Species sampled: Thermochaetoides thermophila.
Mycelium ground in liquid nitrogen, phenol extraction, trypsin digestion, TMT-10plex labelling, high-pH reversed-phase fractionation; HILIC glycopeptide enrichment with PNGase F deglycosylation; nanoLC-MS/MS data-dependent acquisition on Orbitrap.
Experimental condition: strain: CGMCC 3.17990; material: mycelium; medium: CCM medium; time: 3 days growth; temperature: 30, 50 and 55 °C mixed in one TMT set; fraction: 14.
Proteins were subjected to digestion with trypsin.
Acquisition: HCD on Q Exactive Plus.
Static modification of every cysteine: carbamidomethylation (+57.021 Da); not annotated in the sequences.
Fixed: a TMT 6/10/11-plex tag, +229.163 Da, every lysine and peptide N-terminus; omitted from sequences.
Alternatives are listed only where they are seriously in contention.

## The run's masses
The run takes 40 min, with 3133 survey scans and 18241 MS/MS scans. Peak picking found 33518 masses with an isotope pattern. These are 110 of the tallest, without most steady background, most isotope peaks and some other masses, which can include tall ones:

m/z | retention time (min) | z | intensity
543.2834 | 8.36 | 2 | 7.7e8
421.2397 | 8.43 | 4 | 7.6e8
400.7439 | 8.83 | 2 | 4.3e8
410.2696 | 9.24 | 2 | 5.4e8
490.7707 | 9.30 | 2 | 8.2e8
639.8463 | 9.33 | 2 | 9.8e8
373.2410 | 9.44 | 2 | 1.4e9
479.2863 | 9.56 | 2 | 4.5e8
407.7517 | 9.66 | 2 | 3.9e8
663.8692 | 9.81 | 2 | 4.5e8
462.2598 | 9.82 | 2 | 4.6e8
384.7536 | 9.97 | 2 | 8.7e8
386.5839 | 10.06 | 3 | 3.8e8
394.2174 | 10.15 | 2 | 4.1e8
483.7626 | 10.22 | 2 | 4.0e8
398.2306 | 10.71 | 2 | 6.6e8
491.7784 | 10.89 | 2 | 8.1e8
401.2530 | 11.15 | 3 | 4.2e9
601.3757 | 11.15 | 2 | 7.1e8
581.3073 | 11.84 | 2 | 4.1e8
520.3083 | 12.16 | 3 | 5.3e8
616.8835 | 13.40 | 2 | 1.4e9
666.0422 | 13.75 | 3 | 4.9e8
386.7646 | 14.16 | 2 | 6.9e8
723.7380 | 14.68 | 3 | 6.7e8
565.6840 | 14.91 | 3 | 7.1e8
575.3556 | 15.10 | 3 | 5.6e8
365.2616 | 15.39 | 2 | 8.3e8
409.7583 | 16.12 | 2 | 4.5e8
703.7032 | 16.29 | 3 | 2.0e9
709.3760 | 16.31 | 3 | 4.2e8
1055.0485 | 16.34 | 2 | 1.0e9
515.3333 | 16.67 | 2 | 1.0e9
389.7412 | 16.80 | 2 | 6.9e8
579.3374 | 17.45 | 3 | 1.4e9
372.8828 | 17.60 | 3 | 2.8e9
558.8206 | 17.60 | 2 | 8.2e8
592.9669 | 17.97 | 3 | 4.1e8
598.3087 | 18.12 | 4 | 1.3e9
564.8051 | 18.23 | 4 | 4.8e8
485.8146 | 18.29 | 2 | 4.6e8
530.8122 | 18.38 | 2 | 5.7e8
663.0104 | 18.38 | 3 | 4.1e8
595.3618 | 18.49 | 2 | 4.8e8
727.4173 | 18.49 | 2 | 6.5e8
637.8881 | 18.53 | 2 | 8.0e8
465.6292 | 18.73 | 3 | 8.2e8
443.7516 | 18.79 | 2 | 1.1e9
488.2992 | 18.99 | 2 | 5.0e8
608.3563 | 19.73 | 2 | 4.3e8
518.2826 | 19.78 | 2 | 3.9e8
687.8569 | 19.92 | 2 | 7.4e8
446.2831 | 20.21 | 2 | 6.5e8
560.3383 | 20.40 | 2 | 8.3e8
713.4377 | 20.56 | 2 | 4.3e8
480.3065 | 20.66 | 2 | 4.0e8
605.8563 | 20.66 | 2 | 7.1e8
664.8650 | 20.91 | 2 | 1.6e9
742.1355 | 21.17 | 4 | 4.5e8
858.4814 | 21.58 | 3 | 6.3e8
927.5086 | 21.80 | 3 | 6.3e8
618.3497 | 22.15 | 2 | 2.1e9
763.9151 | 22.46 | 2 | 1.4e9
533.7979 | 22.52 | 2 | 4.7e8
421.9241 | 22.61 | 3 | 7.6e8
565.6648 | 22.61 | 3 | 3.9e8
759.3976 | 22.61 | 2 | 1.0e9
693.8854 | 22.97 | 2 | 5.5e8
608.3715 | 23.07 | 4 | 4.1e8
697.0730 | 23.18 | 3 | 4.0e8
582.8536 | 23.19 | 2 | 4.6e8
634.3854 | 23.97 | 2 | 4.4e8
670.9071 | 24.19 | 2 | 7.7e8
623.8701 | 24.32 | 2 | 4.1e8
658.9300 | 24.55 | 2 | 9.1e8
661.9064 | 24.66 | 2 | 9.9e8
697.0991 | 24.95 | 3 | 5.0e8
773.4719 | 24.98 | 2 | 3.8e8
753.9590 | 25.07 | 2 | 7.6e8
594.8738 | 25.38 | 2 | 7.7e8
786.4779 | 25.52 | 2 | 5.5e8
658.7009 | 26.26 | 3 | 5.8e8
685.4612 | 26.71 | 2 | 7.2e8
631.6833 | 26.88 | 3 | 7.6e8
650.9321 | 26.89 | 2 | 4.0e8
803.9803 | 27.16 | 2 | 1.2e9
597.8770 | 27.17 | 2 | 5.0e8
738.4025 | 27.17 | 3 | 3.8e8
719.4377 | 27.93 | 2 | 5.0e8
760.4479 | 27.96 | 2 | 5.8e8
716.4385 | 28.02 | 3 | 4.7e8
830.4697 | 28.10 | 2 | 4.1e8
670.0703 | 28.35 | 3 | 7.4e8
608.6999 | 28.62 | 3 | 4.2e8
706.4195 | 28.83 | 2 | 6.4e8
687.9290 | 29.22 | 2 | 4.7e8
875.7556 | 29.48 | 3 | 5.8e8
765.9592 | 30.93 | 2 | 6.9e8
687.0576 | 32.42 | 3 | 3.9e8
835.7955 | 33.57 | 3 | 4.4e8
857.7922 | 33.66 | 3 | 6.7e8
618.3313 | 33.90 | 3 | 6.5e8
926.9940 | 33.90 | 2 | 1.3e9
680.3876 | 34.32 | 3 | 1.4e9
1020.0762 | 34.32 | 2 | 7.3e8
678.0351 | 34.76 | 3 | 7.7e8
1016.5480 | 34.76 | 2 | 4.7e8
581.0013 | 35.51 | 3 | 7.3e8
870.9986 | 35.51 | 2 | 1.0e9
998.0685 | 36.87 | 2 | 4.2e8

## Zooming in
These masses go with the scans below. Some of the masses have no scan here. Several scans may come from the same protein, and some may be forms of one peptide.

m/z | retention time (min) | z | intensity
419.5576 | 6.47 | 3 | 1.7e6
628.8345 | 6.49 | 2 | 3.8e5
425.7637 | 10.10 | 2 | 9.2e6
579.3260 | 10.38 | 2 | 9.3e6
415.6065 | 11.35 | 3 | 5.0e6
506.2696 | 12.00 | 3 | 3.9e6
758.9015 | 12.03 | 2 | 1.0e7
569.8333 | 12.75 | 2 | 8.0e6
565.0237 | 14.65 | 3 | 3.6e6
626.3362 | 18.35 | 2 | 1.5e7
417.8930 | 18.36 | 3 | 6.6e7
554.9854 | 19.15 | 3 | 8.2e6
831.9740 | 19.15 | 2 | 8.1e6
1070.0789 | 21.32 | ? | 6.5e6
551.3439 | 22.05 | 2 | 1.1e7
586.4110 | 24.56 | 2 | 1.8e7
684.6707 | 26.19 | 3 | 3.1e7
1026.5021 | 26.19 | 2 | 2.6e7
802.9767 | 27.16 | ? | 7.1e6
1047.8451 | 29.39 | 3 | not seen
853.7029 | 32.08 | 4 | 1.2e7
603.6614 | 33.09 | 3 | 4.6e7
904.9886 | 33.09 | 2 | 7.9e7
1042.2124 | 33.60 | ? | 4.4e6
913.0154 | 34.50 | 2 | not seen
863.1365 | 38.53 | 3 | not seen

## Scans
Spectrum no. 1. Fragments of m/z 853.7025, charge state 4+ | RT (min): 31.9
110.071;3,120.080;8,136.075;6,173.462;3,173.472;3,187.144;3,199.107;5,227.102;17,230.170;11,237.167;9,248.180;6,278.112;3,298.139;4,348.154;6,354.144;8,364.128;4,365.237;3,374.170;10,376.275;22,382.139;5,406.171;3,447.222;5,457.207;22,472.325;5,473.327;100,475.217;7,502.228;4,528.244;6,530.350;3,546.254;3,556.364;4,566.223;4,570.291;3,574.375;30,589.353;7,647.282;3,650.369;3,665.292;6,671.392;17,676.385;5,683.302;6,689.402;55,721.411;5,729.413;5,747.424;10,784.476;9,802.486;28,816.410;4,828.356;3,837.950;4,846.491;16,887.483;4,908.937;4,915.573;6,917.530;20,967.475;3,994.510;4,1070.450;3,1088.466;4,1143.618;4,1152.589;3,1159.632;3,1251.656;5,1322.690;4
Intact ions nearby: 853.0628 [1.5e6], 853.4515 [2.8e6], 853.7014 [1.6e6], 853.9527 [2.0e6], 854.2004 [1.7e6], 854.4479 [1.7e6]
Hits: unidentified

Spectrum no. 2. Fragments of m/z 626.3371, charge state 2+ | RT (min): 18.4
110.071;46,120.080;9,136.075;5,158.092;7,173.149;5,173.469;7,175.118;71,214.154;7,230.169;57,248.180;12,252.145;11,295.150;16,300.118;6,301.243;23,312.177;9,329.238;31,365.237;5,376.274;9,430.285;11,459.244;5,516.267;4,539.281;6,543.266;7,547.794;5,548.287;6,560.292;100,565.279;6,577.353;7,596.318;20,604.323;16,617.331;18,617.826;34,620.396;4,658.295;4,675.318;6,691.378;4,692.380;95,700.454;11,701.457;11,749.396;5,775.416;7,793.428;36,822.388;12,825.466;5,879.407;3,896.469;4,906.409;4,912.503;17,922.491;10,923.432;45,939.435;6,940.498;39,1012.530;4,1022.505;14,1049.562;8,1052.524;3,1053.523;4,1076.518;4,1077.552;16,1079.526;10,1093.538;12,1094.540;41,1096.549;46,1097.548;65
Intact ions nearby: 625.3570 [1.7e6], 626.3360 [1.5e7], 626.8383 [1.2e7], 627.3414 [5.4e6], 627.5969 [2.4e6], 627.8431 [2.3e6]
Hits:
1. VTFDTFHR [0.99]
Protein: Uncharacterized protein (CTHT_0018540, G0S2U7, Chaetomium thermophilum)
Annotated peaks: 110.071 (immonium H) | 120.080 (immonium F) | 158.092 (y1-NH3+) | 175.118 (y1+) | 230.169 (whole tag) | 295.150 (y2-NH3+) | 301.243 (a1+) | 312.177 (y2+) | 329.238 (b1+) | 430.285 (b2+) | 459.244 (y3+) | 539.281 (b7++) | 543.266 (y4-NH3+) | 560.292 (y4+) | 577.353 (b3+) | 617.331 (p-H2O++) | 617.826 (p-NH3++) | 658.295 (y5-NH3+) | 675.318 (y5+) | 692.380 (b4+) | 775.416 (b5-H2O+) | 793.428 (b5+) | 822.388 (y6+) | 906.409 (y7-NH3+) | 912.503 (a6+) | 922.491 (b6-H2O+) | 923.432 (y7+) | 940.498 (b6+) | 1049.562 (a7+) | 1077.552 (b7+)

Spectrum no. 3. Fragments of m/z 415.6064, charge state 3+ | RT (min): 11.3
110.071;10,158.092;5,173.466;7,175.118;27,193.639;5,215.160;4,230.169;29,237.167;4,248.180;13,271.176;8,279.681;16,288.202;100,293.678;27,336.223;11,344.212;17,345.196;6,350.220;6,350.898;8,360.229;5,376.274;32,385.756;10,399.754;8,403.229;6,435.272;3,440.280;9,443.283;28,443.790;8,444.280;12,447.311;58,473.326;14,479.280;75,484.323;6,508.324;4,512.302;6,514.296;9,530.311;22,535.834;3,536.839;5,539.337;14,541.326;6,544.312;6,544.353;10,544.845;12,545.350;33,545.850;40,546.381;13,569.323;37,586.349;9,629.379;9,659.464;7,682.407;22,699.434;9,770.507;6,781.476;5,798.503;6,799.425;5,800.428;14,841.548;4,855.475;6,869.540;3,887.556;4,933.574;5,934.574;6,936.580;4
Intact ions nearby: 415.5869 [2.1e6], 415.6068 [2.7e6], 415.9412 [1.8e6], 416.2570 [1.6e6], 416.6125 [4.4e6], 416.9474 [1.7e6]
Hits:
1. RAELVAK [0.99]
Protein: Nucleosome assembly protein (CTHT_0061330, G0SFA2, Chaetomium thermophilum)
Annotated peaks: 193.639 (b1++) | 230.169 (whole tag) | 293.678 (b3++) | 350.220 (b4++) | 376.274 (y1+) | 399.754 (b5++) | 435.272 (b6++) | 440.280 (b2-NH3+) | 447.311 (y2+) | 546.381 (y3+) | 569.323 (b3-NH3+) | 586.349 (b3+) | 659.464 (y4+) | 682.407 (b4-NH3+) | 699.434 (b4+) | 770.507 (a5+) | 781.476 (b5-NH3+) | 798.503 (b5+) | 841.548 (a6+) | 869.540 (b6+)

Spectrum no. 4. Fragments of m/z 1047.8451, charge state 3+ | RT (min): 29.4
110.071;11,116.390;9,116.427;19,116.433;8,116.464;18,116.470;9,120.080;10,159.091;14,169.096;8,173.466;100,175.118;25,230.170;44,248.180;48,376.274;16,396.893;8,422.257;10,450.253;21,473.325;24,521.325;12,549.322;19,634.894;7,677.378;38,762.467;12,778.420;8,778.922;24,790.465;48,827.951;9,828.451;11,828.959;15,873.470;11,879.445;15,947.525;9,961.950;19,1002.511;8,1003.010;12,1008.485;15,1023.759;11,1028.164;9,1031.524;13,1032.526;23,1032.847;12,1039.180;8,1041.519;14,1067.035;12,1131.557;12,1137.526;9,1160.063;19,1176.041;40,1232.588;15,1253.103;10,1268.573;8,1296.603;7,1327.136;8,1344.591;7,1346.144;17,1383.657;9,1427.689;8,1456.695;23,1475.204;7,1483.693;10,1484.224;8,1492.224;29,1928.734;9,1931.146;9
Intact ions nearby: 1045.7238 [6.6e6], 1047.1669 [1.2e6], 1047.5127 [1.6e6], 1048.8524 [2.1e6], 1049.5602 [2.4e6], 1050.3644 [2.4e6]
Hits:
1. GYVQLPTTETQAAREEEEGWFNLSR isolated at M+1 [0.90]
Protein: Protein transport protein SFT2 (CTHT_0009930, G0S0G4, Chaetomium thermophilum)
Annotated peaks: 120.080 (immonium F) | 159.091 (immonium W) | 175.118 (y1+) | 230.170 (whole tag) | 422.257 (a2+) | 450.253 (b2+) | 521.325 (a3+) | 549.322 (b3+) | 677.378 (b4+) | 762.467 (a5+) | 790.465 (b5+) | 873.470 (b14++) | 879.445 (y7+) | 961.950 (y16++) | 1002.511 (b16++) | 1003.010 (b16++ iso1) | 1008.485 (y8+) | 1041.519 (p-H2O+++) | 1067.035 (b17++) | 1131.557 (b18++) | 1137.526 (y9+) | 1160.063 (b19++) | 1176.041 (y20++) | 1232.588 (y21++) | 1253.103 (b20++) | 1296.603 (y22++) | 1346.144 (y23++) | 1383.657 (b22++) | 1427.689 (y24++) | 1475.204 (b24-NH3++)

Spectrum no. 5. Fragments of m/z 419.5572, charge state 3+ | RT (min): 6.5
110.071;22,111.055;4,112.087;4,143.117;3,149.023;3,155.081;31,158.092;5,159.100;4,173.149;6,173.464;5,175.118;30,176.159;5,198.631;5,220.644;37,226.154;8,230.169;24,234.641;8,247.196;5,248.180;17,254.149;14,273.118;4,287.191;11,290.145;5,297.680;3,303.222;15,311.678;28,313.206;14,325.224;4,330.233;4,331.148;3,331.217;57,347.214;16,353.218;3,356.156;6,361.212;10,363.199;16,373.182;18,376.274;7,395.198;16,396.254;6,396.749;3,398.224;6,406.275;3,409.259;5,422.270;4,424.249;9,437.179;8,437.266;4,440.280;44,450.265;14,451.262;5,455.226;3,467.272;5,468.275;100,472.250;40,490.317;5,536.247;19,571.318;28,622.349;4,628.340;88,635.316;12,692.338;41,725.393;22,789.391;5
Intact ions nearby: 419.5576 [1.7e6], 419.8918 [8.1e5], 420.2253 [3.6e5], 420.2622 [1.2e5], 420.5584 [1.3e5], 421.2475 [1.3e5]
Hits:
1. THPGVVM[Oxidation]DR [0.99]
Protein: Bromo domain-containing protein (CTHT_0058510, G0SCV5, Chaetomium thermophilum)
Annotated peaks: 110.071 (immonium H) | 112.087 (immonium R-NH3) | 155.081 (int. PG) | 158.092 (y1-NH3+) | 175.118 (y1+) | 230.169 (whole tag) | 234.641 (b2++) | 254.149 (int. PGV) | 273.118 (y2-NH3+) | 290.145 (y2+) | 303.222 (a1+) | 311.678 (b4++) | 331.217 (b1+) | 353.218 (int. PGVV) | 361.212 (b5++) | 363.199 (y7-CH4SO++) | 373.182 (y3-CH4SO+) | 395.198 (y7++) | 398.224 (p-CH4SO+++) | 437.179 (y3+) | 440.280 (a2+) | 450.265 (b2-H2O+) | 468.275 (b2+) | 472.250 (y4-CH4SO+) | 536.247 (y4+) | 571.318 (y5-CH4SO+) | 622.349 (b4+) | 628.340 (y6-CH4SO+) | 635.316 (y5+) | 692.338 (y6+) | 725.393 (y7-CH4SO+) | 789.391 (y7+)

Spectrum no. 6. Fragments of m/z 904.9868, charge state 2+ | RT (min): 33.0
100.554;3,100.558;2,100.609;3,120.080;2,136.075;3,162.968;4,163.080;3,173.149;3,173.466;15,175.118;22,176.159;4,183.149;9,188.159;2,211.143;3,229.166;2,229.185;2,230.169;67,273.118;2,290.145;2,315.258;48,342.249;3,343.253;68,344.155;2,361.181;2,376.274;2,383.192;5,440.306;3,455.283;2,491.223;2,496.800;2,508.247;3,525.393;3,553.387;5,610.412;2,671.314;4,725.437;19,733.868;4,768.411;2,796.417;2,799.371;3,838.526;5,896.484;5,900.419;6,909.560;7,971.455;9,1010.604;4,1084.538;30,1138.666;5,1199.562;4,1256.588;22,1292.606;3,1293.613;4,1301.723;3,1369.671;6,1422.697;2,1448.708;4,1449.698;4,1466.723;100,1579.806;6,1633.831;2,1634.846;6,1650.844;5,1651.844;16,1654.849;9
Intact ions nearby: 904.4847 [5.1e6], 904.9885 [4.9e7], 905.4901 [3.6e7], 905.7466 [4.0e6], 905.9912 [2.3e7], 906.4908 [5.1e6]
Hits:
1. LPIGDLATQYFADR [0.99]
Protein: T-complex protein 1 subunit eta (CTHT_0018870, G0S2X8, Chaetomium thermophilum)
Annotated peaks: 120.080 (immonium F) | 136.075 (immonium Y) | 175.118 (y1+) | 183.149 (int. PI-CO) | 211.143 (int. PI) | 230.169 (whole tag) | 273.118 (y2-NH3+) | 290.145 (y2+) | 315.258 (a1+) | 343.253 (b1+) | 344.155 (y3-NH3+) | 361.181 (y3+) | 383.192 (int. PIGD) | 440.306 (b2+) | 491.223 (y4-NH3+) | 508.247 (y4+) | 525.393 (a3+) | 553.387 (b3+) | 610.412 (b4+) | 671.314 (y5+) | 725.437 (b5+) | 733.868 (y13++) | 799.371 (y6+) | 838.526 (b6+) | 900.419 (y7+) | 909.560 (b7+) | 971.455 (y8+) | 1010.604 (b8+) | 1084.538 (y9+) | 1138.666 (b9+) | 1199.562 (y10+) | 1256.588 (y11+) | 1301.723 (b10+) | 1369.671 (y12+) | 1448.708 (y13-H2O+) | 1449.698 (y13-NH3+) | 1466.723 (y13+) | 1634.846 (b13+)

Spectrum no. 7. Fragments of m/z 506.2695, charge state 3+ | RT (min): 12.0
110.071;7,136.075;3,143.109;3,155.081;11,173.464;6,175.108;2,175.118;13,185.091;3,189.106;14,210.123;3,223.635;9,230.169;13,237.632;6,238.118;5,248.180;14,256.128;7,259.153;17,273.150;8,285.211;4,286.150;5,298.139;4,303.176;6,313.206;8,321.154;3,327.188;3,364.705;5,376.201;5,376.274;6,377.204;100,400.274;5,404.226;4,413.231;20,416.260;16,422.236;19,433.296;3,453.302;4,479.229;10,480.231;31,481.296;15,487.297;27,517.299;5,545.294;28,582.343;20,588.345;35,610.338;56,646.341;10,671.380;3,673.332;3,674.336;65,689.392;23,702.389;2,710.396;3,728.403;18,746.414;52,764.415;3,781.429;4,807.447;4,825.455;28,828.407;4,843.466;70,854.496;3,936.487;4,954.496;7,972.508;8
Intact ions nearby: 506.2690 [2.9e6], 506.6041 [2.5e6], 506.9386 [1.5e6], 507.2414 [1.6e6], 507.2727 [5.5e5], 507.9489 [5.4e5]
Hits:
1. M[Oxidation]PAEPGTTALQR [0.99]
Protein: Putative mitochondrial succinate-fumarate transporter protein (CTHT_0021790, G0S3M5, Chaetomium thermophilum)
Annotated peaks: 155.081 (int. PG) | 175.118 (y1+) | 230.169 (whole tag) | 238.118 (int. PGT-H2O) | 256.128 (int. PGT) | 286.150 (y2-NH3+) | 298.139 (int. PAE) | 303.176 (y2+) | 364.705 (y7-H2O++) | 377.204 (b1+) | 413.231 (y8-H2O++) | 416.260 (y3+) | 422.236 (y8++) | 481.296 (b3-CH4SO+) | 487.297 (y4+) | 517.299 (a3+) | 545.294 (b3+) | 588.345 (y5+) | 610.338 (b4-CH4SO+) | 646.341 (a4+) | 671.380 (y6-H2O+) | 674.336 (b4+) | 689.392 (y6+) | 728.403 (y7-H2O+) | 746.414 (y7+) | 764.415 (b6-CH4SO+) | 825.455 (y8-H2O+) | 828.407 (b6+) | 843.466 (y8+) | 954.496 (y9-H2O+) | 972.508 (y9+)

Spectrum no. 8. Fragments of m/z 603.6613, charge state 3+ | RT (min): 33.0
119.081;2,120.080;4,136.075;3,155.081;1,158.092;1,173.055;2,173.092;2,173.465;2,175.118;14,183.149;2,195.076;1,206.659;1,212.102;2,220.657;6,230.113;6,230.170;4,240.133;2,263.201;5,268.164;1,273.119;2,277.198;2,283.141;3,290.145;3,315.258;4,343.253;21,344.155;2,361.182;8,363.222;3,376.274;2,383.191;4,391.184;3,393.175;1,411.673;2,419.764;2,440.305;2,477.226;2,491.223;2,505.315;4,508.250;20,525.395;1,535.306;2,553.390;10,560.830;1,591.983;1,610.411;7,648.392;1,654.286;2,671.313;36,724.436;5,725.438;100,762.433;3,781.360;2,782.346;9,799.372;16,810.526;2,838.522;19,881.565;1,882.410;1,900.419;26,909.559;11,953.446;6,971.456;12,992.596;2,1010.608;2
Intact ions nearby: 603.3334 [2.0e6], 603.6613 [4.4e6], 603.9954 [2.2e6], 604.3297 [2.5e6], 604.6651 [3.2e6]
The same neutral mass as scan 6, at another charge and at about the same time. Recurring here: that scan's y1+, y2+, y3+, y4+, y5+, y6+, y7+ and y8+.
Hits:
1. LPIGDLATQYFADR [0.99]
Protein: T-complex protein 1 subunit eta (CTHT_0018870, G0S2X8, Chaetomium thermophilum)
Annotated peaks: 120.080 (immonium F) | 136.075 (immonium Y) | 155.081 (int. AT-H2O) | 158.092 (y1-NH3+) | 173.055 (int. GD) | 173.092 (int. AT) | 175.118 (y1+) | 212.102 (int. TQ-H2O) | 230.113 (int. TQ) | 230.170 (whole tag) | 268.164 (int. PIG) | 273.119 (y2-NH3+) | 290.145 (y2+) | 315.258 (a1+) | 343.253 (b1+) | 344.155 (y3-NH3+) | 361.182 (y3+) | 383.191 (int. PIGD) | 391.184 (y6-H2O++) | 393.175 (int. TQY) | 440.305 (b2+) | 477.226 (y8-H2O++) | 491.223 (y4-NH3+) | 508.250 (y4+) | 525.395 (a3+) | 553.390 (b3+) | 610.411 (b4+) | 654.286 (y5-NH3+) | 671.313 (y5+) | 725.438 (b5+) | 781.360 (y6-H2O+) | 782.346 (y6-NH3+) | 799.372 (y6+) | 810.526 (a6+) | 838.522 (b6+) | 881.565 (a7+) | 882.410 (y7-H2O+) | 900.419 (y7+) | 909.559 (b7+) | 953.446 (y8-H2O+) | 971.456 (y8+) | 992.596 (b8-H2O+) | 1010.608 (b8+)

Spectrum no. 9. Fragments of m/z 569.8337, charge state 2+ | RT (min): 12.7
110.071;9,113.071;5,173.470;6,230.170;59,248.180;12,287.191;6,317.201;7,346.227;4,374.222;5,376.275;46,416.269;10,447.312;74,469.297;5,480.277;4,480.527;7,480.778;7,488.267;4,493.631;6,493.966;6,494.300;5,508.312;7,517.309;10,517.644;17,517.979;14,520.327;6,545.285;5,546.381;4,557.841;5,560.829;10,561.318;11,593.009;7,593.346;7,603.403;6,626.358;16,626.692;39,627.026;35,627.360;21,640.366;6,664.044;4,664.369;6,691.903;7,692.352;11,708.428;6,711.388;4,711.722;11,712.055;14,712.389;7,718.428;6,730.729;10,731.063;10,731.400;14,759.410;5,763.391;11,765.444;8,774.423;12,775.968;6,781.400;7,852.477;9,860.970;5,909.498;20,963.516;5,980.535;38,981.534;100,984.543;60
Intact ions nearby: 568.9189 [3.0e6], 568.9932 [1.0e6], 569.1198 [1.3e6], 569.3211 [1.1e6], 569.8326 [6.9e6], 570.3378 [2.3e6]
Hits:
1. GSGGGFAK [0.99]
Protein: Protein YIP (CTHT_0044610, G0S955, Chaetomium thermophilum)
Annotated peaks: 230.170 (whole tag) | 287.191 (b1+) | 346.227 (a2+) | 374.222 (b2+) | 376.275 (y1+) | 447.312 (y2+) | 488.267 (b4+) | 545.285 (b5+) | 560.829 (p-H2O++) | 561.318 (p-NH3++) | 692.352 (b6+) | 708.428 (y5+) | 763.391 (b7+) | 765.444 (y6+) | 852.477 (y7+)

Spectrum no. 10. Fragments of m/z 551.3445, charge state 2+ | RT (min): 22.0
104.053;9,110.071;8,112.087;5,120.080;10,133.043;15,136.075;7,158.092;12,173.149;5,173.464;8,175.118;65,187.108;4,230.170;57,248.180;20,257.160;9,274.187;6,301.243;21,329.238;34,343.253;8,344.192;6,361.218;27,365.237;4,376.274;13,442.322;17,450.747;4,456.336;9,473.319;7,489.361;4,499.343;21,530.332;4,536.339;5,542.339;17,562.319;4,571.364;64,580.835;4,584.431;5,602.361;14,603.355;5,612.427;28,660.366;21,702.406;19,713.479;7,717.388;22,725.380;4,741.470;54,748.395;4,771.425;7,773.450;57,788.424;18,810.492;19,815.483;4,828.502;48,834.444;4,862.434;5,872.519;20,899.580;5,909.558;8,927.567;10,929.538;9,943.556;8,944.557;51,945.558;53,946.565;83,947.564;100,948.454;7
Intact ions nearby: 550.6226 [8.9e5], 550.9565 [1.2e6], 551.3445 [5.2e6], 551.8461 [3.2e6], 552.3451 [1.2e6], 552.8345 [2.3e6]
Hits:
1. VLGLESVR [0.99]
Protein: GST N-terminal domain-containing protein (CTHT_0061770, G0SFE6, Chaetomium thermophilum)
Annotated peaks: 112.087 (immonium R-NH3) | 158.092 (y1-NH3+) | 175.118 (y1+) | 187.108 (int. SV) | 230.170 (whole tag) | 257.160 (y2-NH3+) | 274.187 (y2+) | 301.243 (a1+) | 329.238 (b1+) | 344.192 (y3-NH3+) | 361.218 (y3+) | 442.322 (b2+) | 499.343 (b3+) | 542.339 (p-H2O++) | 584.431 (a4+) | 612.427 (b4+) | 660.366 (y6+) | 713.479 (a5+) | 741.470 (b5+) | 773.450 (y7+) | 810.492 (b6-H2O+) | 828.502 (b6+) | 899.580 (a7+) | 909.558 (b7-H2O+) | 927.567 (b7+)

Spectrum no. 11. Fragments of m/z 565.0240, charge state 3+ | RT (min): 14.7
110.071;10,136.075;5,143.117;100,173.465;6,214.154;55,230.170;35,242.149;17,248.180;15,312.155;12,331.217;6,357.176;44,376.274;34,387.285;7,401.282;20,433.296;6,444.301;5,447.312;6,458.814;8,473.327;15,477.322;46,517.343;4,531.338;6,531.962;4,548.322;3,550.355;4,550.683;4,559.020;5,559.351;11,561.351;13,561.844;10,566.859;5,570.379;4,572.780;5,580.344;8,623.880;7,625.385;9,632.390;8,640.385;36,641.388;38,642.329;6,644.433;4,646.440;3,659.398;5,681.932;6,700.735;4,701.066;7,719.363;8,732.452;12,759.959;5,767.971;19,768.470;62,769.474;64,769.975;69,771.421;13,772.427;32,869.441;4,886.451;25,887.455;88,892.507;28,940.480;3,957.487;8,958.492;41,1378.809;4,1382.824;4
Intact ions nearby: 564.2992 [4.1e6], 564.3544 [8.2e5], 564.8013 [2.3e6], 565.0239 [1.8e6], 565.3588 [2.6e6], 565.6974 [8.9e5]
Hits:
1. TLKPYANAK [0.99]
Protein: 5-formyltetrahydrofolate cyclo-ligase (CTHT_0038250, G0S8I9, Chaetomium thermophilum)
Annotated peaks: 136.075 (immonium Y) | 230.170 (whole tag) | 331.217 (b1+) | 376.274 (y1+) | 401.282 (b3++) | 444.301 (b2+) | 447.312 (y2+) | 531.338 (b5++) | 559.020 (p-H2O+++) | 559.351 (p-NH3+++) | 561.351 (y3+) | 566.859 (b6++) | 623.880 (b7++) | 625.385 (y7++) | 632.390 (y4+) | 659.398 (b8++) | 681.932 (y8++) | 892.507 (y6+)

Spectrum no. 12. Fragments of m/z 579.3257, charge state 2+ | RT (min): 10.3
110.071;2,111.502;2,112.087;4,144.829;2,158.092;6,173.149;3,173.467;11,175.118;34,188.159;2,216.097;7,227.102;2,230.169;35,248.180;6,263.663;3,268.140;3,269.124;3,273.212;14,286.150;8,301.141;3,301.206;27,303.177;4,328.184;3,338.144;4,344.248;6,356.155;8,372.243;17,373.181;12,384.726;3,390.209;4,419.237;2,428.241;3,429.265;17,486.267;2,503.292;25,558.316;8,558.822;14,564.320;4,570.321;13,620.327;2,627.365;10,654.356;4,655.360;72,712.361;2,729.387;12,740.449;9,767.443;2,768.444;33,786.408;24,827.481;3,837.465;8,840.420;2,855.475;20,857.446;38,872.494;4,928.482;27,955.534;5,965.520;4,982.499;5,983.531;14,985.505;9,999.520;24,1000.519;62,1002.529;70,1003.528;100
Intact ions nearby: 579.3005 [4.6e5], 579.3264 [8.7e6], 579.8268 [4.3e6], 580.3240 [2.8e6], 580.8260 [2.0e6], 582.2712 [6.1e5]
Hits:
1. AAGPELSQR [0.99]
Protein: Uncharacterized protein (CTHT_0018540, G0S2U7, Chaetomium thermophilum)
Annotated peaks: 112.087 (immonium R-NH3) | 158.092 (y1-NH3+) | 175.118 (y1+) | 216.097 (int. SQ) | 227.102 (int. PE) | 230.169 (whole tag) | 273.212 (a1+) | 286.150 (y2-NH3+) | 301.206 (b1+) | 303.177 (y2+) | 344.248 (a2+) | 372.243 (b2+) | 373.181 (y3-NH3+) | 390.209 (y3+) | 429.265 (b3+) | 486.267 (y4-NH3+) | 503.292 (y4+) | 570.321 (p-H2O++) | 627.365 (a5+) | 655.360 (b5+) | 712.361 (y6-NH3+) | 729.387 (y6+) | 740.449 (a6+) | 768.444 (b6+) | 786.408 (y7+) | 827.481 (a7+) | 837.465 (b7-H2O+) | 840.420 (y8-NH3+) | 855.475 (b7+) | 857.446 (y8+) | 955.534 (a8+) | 965.520 (b8-H2O+) | 983.531 (b8+)

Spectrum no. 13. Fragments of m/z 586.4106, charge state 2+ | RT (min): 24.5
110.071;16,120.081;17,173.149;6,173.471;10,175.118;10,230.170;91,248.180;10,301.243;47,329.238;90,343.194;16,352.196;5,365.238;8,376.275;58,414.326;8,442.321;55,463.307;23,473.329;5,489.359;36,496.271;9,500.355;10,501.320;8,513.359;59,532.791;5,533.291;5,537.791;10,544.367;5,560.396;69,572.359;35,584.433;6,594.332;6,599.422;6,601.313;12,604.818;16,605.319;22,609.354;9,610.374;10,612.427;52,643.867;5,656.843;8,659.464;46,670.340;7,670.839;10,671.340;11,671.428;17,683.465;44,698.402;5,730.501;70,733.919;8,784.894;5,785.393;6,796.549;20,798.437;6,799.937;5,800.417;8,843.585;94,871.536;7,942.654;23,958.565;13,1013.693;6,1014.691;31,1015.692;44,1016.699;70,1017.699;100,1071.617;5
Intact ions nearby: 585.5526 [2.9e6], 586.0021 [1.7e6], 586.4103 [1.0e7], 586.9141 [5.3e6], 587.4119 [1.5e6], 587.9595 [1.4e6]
Hits:
1. VIAVALK [0.95]
Protein: Hydrolase-like protein (CTHT_0039210, G0S3X4, Chaetomium thermophilum)
Annotated peaks: 230.170 (whole tag) | 301.243 (a1+) | 329.238 (b1+) | 376.275 (y1+) | 414.326 (a2+) | 442.321 (b2+) | 489.359 (y2+) | 513.359 (b3+) | 560.396 (y3+) | 584.433 (a4+) | 612.427 (b4+) | 659.464 (y4+) | 683.465 (b5+) | 730.501 (y5+) | 796.549 (b6+) | 843.585 (y6+)

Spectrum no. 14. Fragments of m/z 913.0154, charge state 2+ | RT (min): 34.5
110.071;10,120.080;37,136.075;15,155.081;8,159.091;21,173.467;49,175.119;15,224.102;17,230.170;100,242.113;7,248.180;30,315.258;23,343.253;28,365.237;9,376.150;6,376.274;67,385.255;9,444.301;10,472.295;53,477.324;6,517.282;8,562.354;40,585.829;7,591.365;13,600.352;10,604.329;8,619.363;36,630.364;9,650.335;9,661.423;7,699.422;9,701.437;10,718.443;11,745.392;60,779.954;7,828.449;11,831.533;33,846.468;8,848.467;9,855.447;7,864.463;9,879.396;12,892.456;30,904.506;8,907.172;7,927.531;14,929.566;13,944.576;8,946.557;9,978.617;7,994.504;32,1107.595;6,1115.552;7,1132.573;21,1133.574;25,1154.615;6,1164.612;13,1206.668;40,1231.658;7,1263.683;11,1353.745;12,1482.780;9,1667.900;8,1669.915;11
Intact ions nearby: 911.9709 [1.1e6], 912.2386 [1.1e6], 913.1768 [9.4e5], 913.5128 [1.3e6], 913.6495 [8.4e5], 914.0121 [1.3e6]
Hits:
1. IEFPYDLGVWK [0.99]
Protein: Palmitoyltransferase PFA4 (PFA4, G0SCX0, Chaetomium thermophilum)
Annotated peaks: 120.080 (immonium F) | 136.075 (immonium Y) | 159.091 (immonium W) | 230.170 (whole tag) | 315.258 (a1+) | 343.253 (b1+) | 376.150 (int. PYD) | 376.274 (y1+) | 444.301 (a2+) | 472.295 (b2+) | 562.354 (y2+) | 591.365 (a3+) | 619.363 (b3+) | 661.423 (y3+) | 718.443 (y4+) | 831.533 (y5+) | 904.506 (p-NH3++) | 946.557 (y6+) | 994.504 (b6+) | 1107.595 (b7+) | 1164.612 (b8+) | 1206.668 (y8+) | 1263.683 (b9+) | 1353.745 (y9+) | 1482.780 (y10+)

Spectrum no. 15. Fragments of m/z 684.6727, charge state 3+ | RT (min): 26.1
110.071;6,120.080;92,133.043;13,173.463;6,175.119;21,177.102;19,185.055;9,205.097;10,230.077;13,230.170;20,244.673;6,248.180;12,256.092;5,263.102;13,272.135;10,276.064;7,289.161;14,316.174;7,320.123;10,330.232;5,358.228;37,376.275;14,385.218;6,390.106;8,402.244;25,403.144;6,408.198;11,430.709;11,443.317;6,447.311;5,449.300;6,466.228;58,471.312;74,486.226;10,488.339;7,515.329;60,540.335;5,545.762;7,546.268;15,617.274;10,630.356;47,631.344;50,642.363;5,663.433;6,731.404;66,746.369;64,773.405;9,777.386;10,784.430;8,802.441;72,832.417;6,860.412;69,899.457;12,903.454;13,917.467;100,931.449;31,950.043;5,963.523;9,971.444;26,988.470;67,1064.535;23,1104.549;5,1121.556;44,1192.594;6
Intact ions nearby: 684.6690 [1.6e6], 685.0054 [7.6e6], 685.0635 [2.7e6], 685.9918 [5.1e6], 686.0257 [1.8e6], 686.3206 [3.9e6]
Hits:
1. QLCDNAGFDATDILNR [0.99]
Protein: T-complex protein 1 subunit eta (CTHT_0018870, G0S2X8, Chaetomium thermophilum)
Annotated peaks: 120.080 (immonium F) | 133.043 (immonium C(cam)) | 175.119 (y1+) | 177.102 (int. GF-CO) | 205.097 (int. GF) | 230.077 (int. DN) | 230.170 (whole tag) | 263.102 (int. FD) | 272.135 (y2-NH3+) | 276.064 (int. CD) | 289.161 (y2+) | 320.123 (int. GFD) | 330.232 (a1+) | 358.228 (b1+) | 385.218 (y3-NH3+) | 390.106 (int. CDN) | 402.244 (y3+) | 403.144 (int. DATD) | 443.317 (a2+) | 471.312 (b2+) | 515.329 (y4+) | 630.356 (y5+) | 631.344 (b3+) | 731.404 (y6+) | 746.369 (b4+) | 784.430 (y7-H2O+) | 802.441 (y7+) | 832.417 (a5+) | 860.412 (b5+) | 899.457 (y8-H2O+) | 903.454 (a6+) | 917.467 (y8+) | 931.449 (b6+) | 971.444 (b7-NH3+) | 988.470 (b7+) | 1064.535 (y9+) | 1121.556 (y10+) | 1192.594 (y11+)

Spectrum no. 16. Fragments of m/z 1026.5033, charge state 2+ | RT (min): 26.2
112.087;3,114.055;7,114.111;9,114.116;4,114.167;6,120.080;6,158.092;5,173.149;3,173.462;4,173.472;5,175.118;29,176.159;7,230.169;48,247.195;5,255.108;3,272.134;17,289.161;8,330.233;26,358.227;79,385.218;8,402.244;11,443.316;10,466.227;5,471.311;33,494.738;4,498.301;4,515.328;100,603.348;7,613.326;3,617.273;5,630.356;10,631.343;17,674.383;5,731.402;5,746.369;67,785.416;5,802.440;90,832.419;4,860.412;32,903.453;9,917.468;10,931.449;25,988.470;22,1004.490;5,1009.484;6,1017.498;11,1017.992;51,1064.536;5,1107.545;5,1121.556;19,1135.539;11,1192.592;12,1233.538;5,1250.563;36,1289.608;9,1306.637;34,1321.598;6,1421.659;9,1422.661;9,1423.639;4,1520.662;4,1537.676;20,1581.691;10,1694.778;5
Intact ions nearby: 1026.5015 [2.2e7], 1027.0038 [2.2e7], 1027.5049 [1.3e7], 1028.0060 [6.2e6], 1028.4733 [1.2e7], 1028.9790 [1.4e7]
Same neutral mass as scan 15, at another charge and at about the same time. The peaks in common include scan 15's y4+, y5+, y6+, y7+, y8+, y9+, y10+ and y11+.
Hits:
1. QLCDNAGFDATDILNR [0.99]
Protein: T-complex protein 1 subunit eta (CTHT_0018870, G0S2X8, Chaetomium thermophilum)
Annotated peaks: 112.087 (immonium R-NH3) | 120.080 (immonium F) | 158.092 (y1-NH3+) | 175.118 (y1+) | 230.169 (whole tag) | 272.134 (y2-NH3+) | 289.161 (y2+) | 330.233 (a1+) | 358.227 (b1+) | 385.218 (y3-NH3+) | 402.244 (y3+) | 443.316 (a2+) | 471.311 (b2+) | 498.301 (y4-NH3+) | 515.328 (y4+) | 603.348 (a3+) | 613.326 (b3-H2O+) | 630.356 (y5+) | 631.343 (b3+) | 731.402 (y6+) | 746.369 (b4+) | 785.416 (y7-NH3+) | 802.440 (y7+) | 832.419 (a5+) | 860.412 (b5+) | 903.453 (a6+) | 917.468 (y8+) | 931.449 (b6+) | 988.470 (b7+) | 1017.498 (p-H2O++) | 1017.992 (p-NH3++) | 1064.536 (y9+) | 1107.545 (a8+) | 1121.556 (y10+) | 1135.539 (b8+) | 1192.592 (y11+) | 1233.538 (b9-NH3+) | 1250.563 (b9+) | 1289.608 (y12-NH3+) | 1306.637 (y12+) | 1321.598 (b10+) | 1421.659 (y13+) | 1422.661 (b11+) | 1520.662 (b12-NH3+) | 1537.676 (b12+) | 1581.691 (y14+) | 1694.778 (y15+)

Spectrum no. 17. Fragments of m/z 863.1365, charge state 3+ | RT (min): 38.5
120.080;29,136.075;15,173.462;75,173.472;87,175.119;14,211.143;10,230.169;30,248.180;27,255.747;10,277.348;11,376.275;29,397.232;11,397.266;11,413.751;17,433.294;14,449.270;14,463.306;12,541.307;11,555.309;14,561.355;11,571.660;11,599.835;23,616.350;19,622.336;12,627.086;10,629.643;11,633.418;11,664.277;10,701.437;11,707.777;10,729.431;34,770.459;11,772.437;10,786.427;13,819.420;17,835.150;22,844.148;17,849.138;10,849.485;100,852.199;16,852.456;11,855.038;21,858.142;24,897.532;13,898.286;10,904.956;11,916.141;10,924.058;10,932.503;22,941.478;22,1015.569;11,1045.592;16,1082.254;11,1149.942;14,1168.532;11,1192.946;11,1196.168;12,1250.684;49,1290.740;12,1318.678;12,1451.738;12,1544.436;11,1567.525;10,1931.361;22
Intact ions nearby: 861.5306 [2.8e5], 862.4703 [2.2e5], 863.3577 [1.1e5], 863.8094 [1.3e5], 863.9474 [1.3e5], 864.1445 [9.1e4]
Hits:
1. INAINAATEAACLILSVDETIR [0.90]
Protein: T-complex protein 1 subunit eta (CTHT_0018870, G0S2X8, Chaetomium thermophilum)
Annotated peaks: 175.119 (y1+) | 230.169 (whole tag) | 819.420 (y7+) | 897.532 (b7+) | 932.503 (y8+) | 1045.592 (y9+)

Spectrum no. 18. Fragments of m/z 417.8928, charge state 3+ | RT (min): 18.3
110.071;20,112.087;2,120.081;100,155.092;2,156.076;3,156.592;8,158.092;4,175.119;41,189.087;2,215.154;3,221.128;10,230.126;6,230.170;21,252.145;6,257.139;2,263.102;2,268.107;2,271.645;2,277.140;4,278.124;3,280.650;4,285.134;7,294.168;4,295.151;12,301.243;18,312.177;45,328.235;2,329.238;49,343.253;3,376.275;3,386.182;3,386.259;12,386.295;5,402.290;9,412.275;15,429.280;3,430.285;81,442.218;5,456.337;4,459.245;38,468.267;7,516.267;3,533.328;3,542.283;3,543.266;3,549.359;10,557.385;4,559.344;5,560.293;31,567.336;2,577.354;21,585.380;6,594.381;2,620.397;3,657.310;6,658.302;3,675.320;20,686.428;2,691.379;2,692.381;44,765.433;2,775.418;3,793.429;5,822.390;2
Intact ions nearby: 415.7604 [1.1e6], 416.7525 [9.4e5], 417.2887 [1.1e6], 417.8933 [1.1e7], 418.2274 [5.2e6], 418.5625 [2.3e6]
Same neutral mass as scan 2, in a different charge state and at about the same time. The peaks in common include that scan's b4+, b5+, y1+, y2+, y3+, y4+, y5+ and y6+.
Hits:
1. VTFDTFHR [0.99]
Protein: Uncharacterized protein (CTHT_0018540, G0S2U7, Chaetomium thermophilum)
Annotated peaks: 110.071 (immonium H) | 112.087 (immonium R-NH3) | 120.081 (immonium F) | 156.592 (y2++) | 158.092 (y1-NH3+) | 175.119 (y1+) | 230.126 (y3++) | 230.170 (whole tag) | 257.139 (int. FH-CO) | 263.102 (int. FD) | 271.645 (y4-H2O++) | 280.650 (y4++) | 285.134 (int. FH) | 294.168 (y2-H2O+) | 295.151 (y2-NH3+) | 301.243 (a1+) | 312.177 (y2+) | 329.238 (b1+) | 386.182 (int. TFH) | 402.290 (a2+) | 412.275 (b2-H2O+) | 430.285 (b2+) | 442.218 (y3-NH3+) | 459.245 (y3+) | 542.283 (y4-H2O+) | 543.266 (y4-NH3+) | 549.359 (a3+) | 559.344 (b3-H2O+) | 560.293 (y4+) | 577.354 (b3+) | 657.310 (y5-H2O+) | 675.320 (y5+) | 692.381 (b4+) | 765.433 (a5+) | 775.418 (b5-H2O+) | 793.429 (b5+) | 822.390 (y6+)

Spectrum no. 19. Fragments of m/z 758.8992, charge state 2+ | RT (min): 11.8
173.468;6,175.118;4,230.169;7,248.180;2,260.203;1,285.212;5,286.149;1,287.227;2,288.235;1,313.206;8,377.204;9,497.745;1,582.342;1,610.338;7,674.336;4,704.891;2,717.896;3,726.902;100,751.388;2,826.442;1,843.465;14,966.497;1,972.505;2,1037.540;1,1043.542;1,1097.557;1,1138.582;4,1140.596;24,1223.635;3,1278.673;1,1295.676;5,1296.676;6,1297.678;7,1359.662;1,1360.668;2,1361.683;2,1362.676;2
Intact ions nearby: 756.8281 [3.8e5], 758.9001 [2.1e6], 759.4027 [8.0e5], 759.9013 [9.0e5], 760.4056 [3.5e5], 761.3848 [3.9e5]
Same neutral mass as scan 7, in a different charge state and at about the same time. Recurring here: scan 7's b1+, b4+, y1+, y8+ and y9+.
Hits:
1. M[Oxidation]PAEPGTTALQR [0.90]
Protein: Putative mitochondrial succinate-fumarate transporter protein (CTHT_0021790, G0S3M5, Chaetomium thermophilum)
Annotated peaks: 175.118 (y1+) | 230.169 (whole tag) | 286.149 (y2-NH3+) | 377.204 (b1+) | 610.338 (b4-CH4SO+) | 674.336 (b4+) | 726.902 (p-CH4SO++) | 826.442 (y8-NH3+) | 843.465 (y8+) | 972.505 (y9+) | 1037.540 (b9-CH4SO+) | 1043.542 (y10+) | 1140.596 (y11+)

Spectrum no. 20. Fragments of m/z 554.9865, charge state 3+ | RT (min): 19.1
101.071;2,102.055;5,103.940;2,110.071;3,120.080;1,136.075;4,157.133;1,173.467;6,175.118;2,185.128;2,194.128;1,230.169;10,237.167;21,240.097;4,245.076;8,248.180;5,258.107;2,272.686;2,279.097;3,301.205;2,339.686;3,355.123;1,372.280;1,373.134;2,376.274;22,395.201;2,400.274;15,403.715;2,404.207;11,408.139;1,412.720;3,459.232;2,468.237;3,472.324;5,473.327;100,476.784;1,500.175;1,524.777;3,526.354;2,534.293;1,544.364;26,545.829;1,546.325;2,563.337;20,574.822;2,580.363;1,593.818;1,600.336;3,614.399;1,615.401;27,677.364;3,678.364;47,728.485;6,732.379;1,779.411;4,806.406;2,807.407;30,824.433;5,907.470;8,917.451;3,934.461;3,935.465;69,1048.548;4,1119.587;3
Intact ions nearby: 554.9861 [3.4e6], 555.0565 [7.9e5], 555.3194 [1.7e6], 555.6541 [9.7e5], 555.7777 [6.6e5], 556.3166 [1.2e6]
Hits:
1. AVYDEQLAAPK [0.99]
Protein: Nucleosome assembly protein (CTHT_0061330, G0SFA2, Chaetomium thermophilum)
Annotated peaks: 101.071 (immonium Q) | 102.055 (immonium E) | 136.075 (immonium Y) | 157.133 (int. LA-CO) | 185.128 (int. LA) | 230.169 (whole tag) | 237.167 (y2++) | 240.097 (int. EQ-H2O) | 245.076 (int. DE) | 258.107 (int. EQ) | 272.686 (y3++) | 279.097 (int. YD) | 301.205 (b1+) | 355.123 (int. DEQ-H2O) | 372.280 (a2+) | 373.134 (int. DEQ) | 376.274 (y1+) | 400.274 (b2+) | 408.139 (int. YDE) | 473.327 (y2+) | 526.354 (y3-H2O+) | 544.364 (y3+) | 563.337 (b3+) | 615.401 (y4+) | 678.364 (b4+) | 728.485 (y5+) | 779.411 (a5+) | 807.407 (b5+) | 907.470 (a6+) | 917.451 (b6-H2O+) | 935.465 (b6+) | 1048.548 (b7+) | 1119.587 (b8+)

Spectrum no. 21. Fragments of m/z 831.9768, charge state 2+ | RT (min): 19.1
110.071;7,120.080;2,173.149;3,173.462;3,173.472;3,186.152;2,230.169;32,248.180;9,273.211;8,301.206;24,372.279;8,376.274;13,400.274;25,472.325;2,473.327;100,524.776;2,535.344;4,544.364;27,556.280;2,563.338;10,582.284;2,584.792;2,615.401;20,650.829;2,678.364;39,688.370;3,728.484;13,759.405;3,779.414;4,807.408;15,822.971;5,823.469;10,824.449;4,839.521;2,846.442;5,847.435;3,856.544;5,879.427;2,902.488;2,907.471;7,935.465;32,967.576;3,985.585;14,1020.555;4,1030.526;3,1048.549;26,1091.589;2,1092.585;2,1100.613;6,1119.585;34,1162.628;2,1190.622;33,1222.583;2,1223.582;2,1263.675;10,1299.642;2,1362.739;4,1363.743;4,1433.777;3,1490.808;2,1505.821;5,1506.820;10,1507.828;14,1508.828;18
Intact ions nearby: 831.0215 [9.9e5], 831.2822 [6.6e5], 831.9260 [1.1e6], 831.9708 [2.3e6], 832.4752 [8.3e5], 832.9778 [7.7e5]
Same neutral mass as scan 20, at another charge and at about the same time. Shared peaks include that scan's b6+, b7+, b8+, y1+, y2+, y3+, y4+ and y5+.
Hits:
1. AVYDEQLAAPK [0.99]
Protein: Nucleosome assembly protein (CTHT_0061330, G0SFA2, Chaetomium thermophilum)
Annotated peaks: 230.169 (whole tag) | 273.211 (a1+) | 301.206 (b1+) | 372.279 (a2+) | 376.274 (y1+) | 400.274 (b2+) | 473.327 (y2+) | 535.344 (a3+) | 544.364 (y3+) | 563.338 (b3+) | 615.401 (y4+) | 678.364 (b4+) | 728.484 (y5+) | 779.414 (a5+) | 807.408 (b5+) | 822.971 (p-H2O++) | 823.469 (p-NH3++) | 839.521 (y6-NH3+) | 856.544 (y6+) | 907.471 (a6+) | 935.465 (b6+) | 967.576 (y7-H2O+) | 985.585 (y7+) | 1020.555 (a7+) | 1048.549 (b7+) | 1091.589 (a8+) | 1092.585 (a8+ iso1) | 1100.613 (y8+) | 1119.585 (b8+) | 1162.628 (a9+) | 1190.622 (b9+) | 1263.675 (y9+) | 1362.739 (y10+) | 1363.743 (y10+ iso1)

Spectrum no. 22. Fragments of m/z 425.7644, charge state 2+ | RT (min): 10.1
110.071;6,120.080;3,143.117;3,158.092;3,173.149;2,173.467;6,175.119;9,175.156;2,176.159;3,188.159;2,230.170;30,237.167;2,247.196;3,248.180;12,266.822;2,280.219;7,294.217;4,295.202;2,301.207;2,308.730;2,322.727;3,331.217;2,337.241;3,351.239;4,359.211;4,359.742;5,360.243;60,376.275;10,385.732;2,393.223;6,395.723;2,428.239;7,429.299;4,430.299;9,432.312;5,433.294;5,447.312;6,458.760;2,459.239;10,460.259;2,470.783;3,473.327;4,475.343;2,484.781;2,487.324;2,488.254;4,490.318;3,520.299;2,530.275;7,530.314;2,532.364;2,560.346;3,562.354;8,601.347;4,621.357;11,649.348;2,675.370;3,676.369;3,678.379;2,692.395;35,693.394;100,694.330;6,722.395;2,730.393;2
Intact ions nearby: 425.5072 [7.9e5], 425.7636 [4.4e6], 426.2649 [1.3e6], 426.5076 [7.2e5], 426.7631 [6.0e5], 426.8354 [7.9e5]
Hits: unassigned

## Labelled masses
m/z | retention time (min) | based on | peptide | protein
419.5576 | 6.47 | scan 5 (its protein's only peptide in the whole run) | THPGVVM[Oxidation]DR | Bromo domain-containing protein (G0SCV5) (rests on one peptide)
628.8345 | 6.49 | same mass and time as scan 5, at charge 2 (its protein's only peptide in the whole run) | THPGVVM[Oxidation]DR | Bromo domain-containing protein (G0SCV5) (rests on one peptide)
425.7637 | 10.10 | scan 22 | unlabelled | -
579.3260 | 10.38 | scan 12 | AAGPELSQR | Uncharacterized protein (G0S2U7)
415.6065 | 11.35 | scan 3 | RAELVAK | Nucleosome assembly protein (G0SFA2)
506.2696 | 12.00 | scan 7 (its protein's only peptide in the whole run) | M[Oxidation]PAEPGTTALQR | Putative mitochondrial succinate-fumarate transporter protein (G0S3M5) (rests on one peptide)
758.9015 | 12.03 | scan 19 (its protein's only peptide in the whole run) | M[Oxidation]PAEPGTTALQR | Putative mitochondrial succinate-fumarate transporter protein (G0S3M5) (rests on one peptide)
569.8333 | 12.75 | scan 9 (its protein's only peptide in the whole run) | GSGGGFAK | Protein YIP (G0S955) (rests on one peptide)
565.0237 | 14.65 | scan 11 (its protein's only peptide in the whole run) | TLKPYANAK | 5-formyltetrahydrofolate cyclo-ligase (G0S8I9) (rests on one peptide)
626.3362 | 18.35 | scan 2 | VTFDTFHR | Uncharacterized protein (G0S2U7)
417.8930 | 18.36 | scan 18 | VTFDTFHR | Uncharacterized protein (G0S2U7)
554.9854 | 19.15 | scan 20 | AVYDEQLAAPK | Nucleosome assembly protein (G0SFA2)
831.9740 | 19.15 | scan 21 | AVYDEQLAAPK | Nucleosome assembly protein (G0SFA2)
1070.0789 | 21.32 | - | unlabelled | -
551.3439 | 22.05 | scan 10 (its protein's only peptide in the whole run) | VLGLESVR | GST N-terminal domain-containing protein (G0SFE6) (rests on one peptide)
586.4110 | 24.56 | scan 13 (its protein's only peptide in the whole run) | VIAVALK | Hydrolase-like protein (G0S3X4) (rests on one peptide)
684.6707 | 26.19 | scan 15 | QLCDNAGFDATDILNR | T-complex protein 1 subunit eta (G0S2X8)
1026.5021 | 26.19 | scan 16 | QLCDNAGFDATDILNR | T-complex protein 1 subunit eta (G0S2X8)
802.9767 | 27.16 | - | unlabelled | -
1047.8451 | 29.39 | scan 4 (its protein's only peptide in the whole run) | GYVQLPTTETQAAREEEEGWFNLSR isolated at M+1 | Protein transport protein SFT2 (G0S0G4) (rests on one peptide)
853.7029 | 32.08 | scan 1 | unlabelled | -
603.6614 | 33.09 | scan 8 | LPIGDLATQYFADR | T-complex protein 1 subunit eta (G0S2X8)
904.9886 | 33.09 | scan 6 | LPIGDLATQYFADR | T-complex protein 1 subunit eta (G0S2X8)
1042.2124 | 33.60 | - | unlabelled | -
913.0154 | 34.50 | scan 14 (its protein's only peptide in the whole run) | IEFPYDLGVWK | PFA4 (rests on one peptide)
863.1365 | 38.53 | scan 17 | INAINAATEAACLILSVDETIR | T-complex protein 1 subunit eta (G0S2X8)

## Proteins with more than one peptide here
- Scans 2, 12 and 18: 2 peptides of Uncharacterized protein (CTHT_0018540, G0S2U7, Chaetomium thermophilum). These scans cover residues 74-81 and 120-128 of its 207 residues.
- Scans 3, 20 and 21: 2 peptides of Nucleosome assembly protein (CTHT_0061330, G0SFA2, Chaetomium thermophilum). These scans cover residues 44-50 and 162-172 of its 330 residues.
- Scans 6, 8, 15, 16 and 17: 3 peptides of T-complex protein 1 subunit eta (CTHT_0018870, G0S2X8, Chaetomium thermophilum). These scans cover residues 316-329, 472-487 and 524-545 of its 575 residues.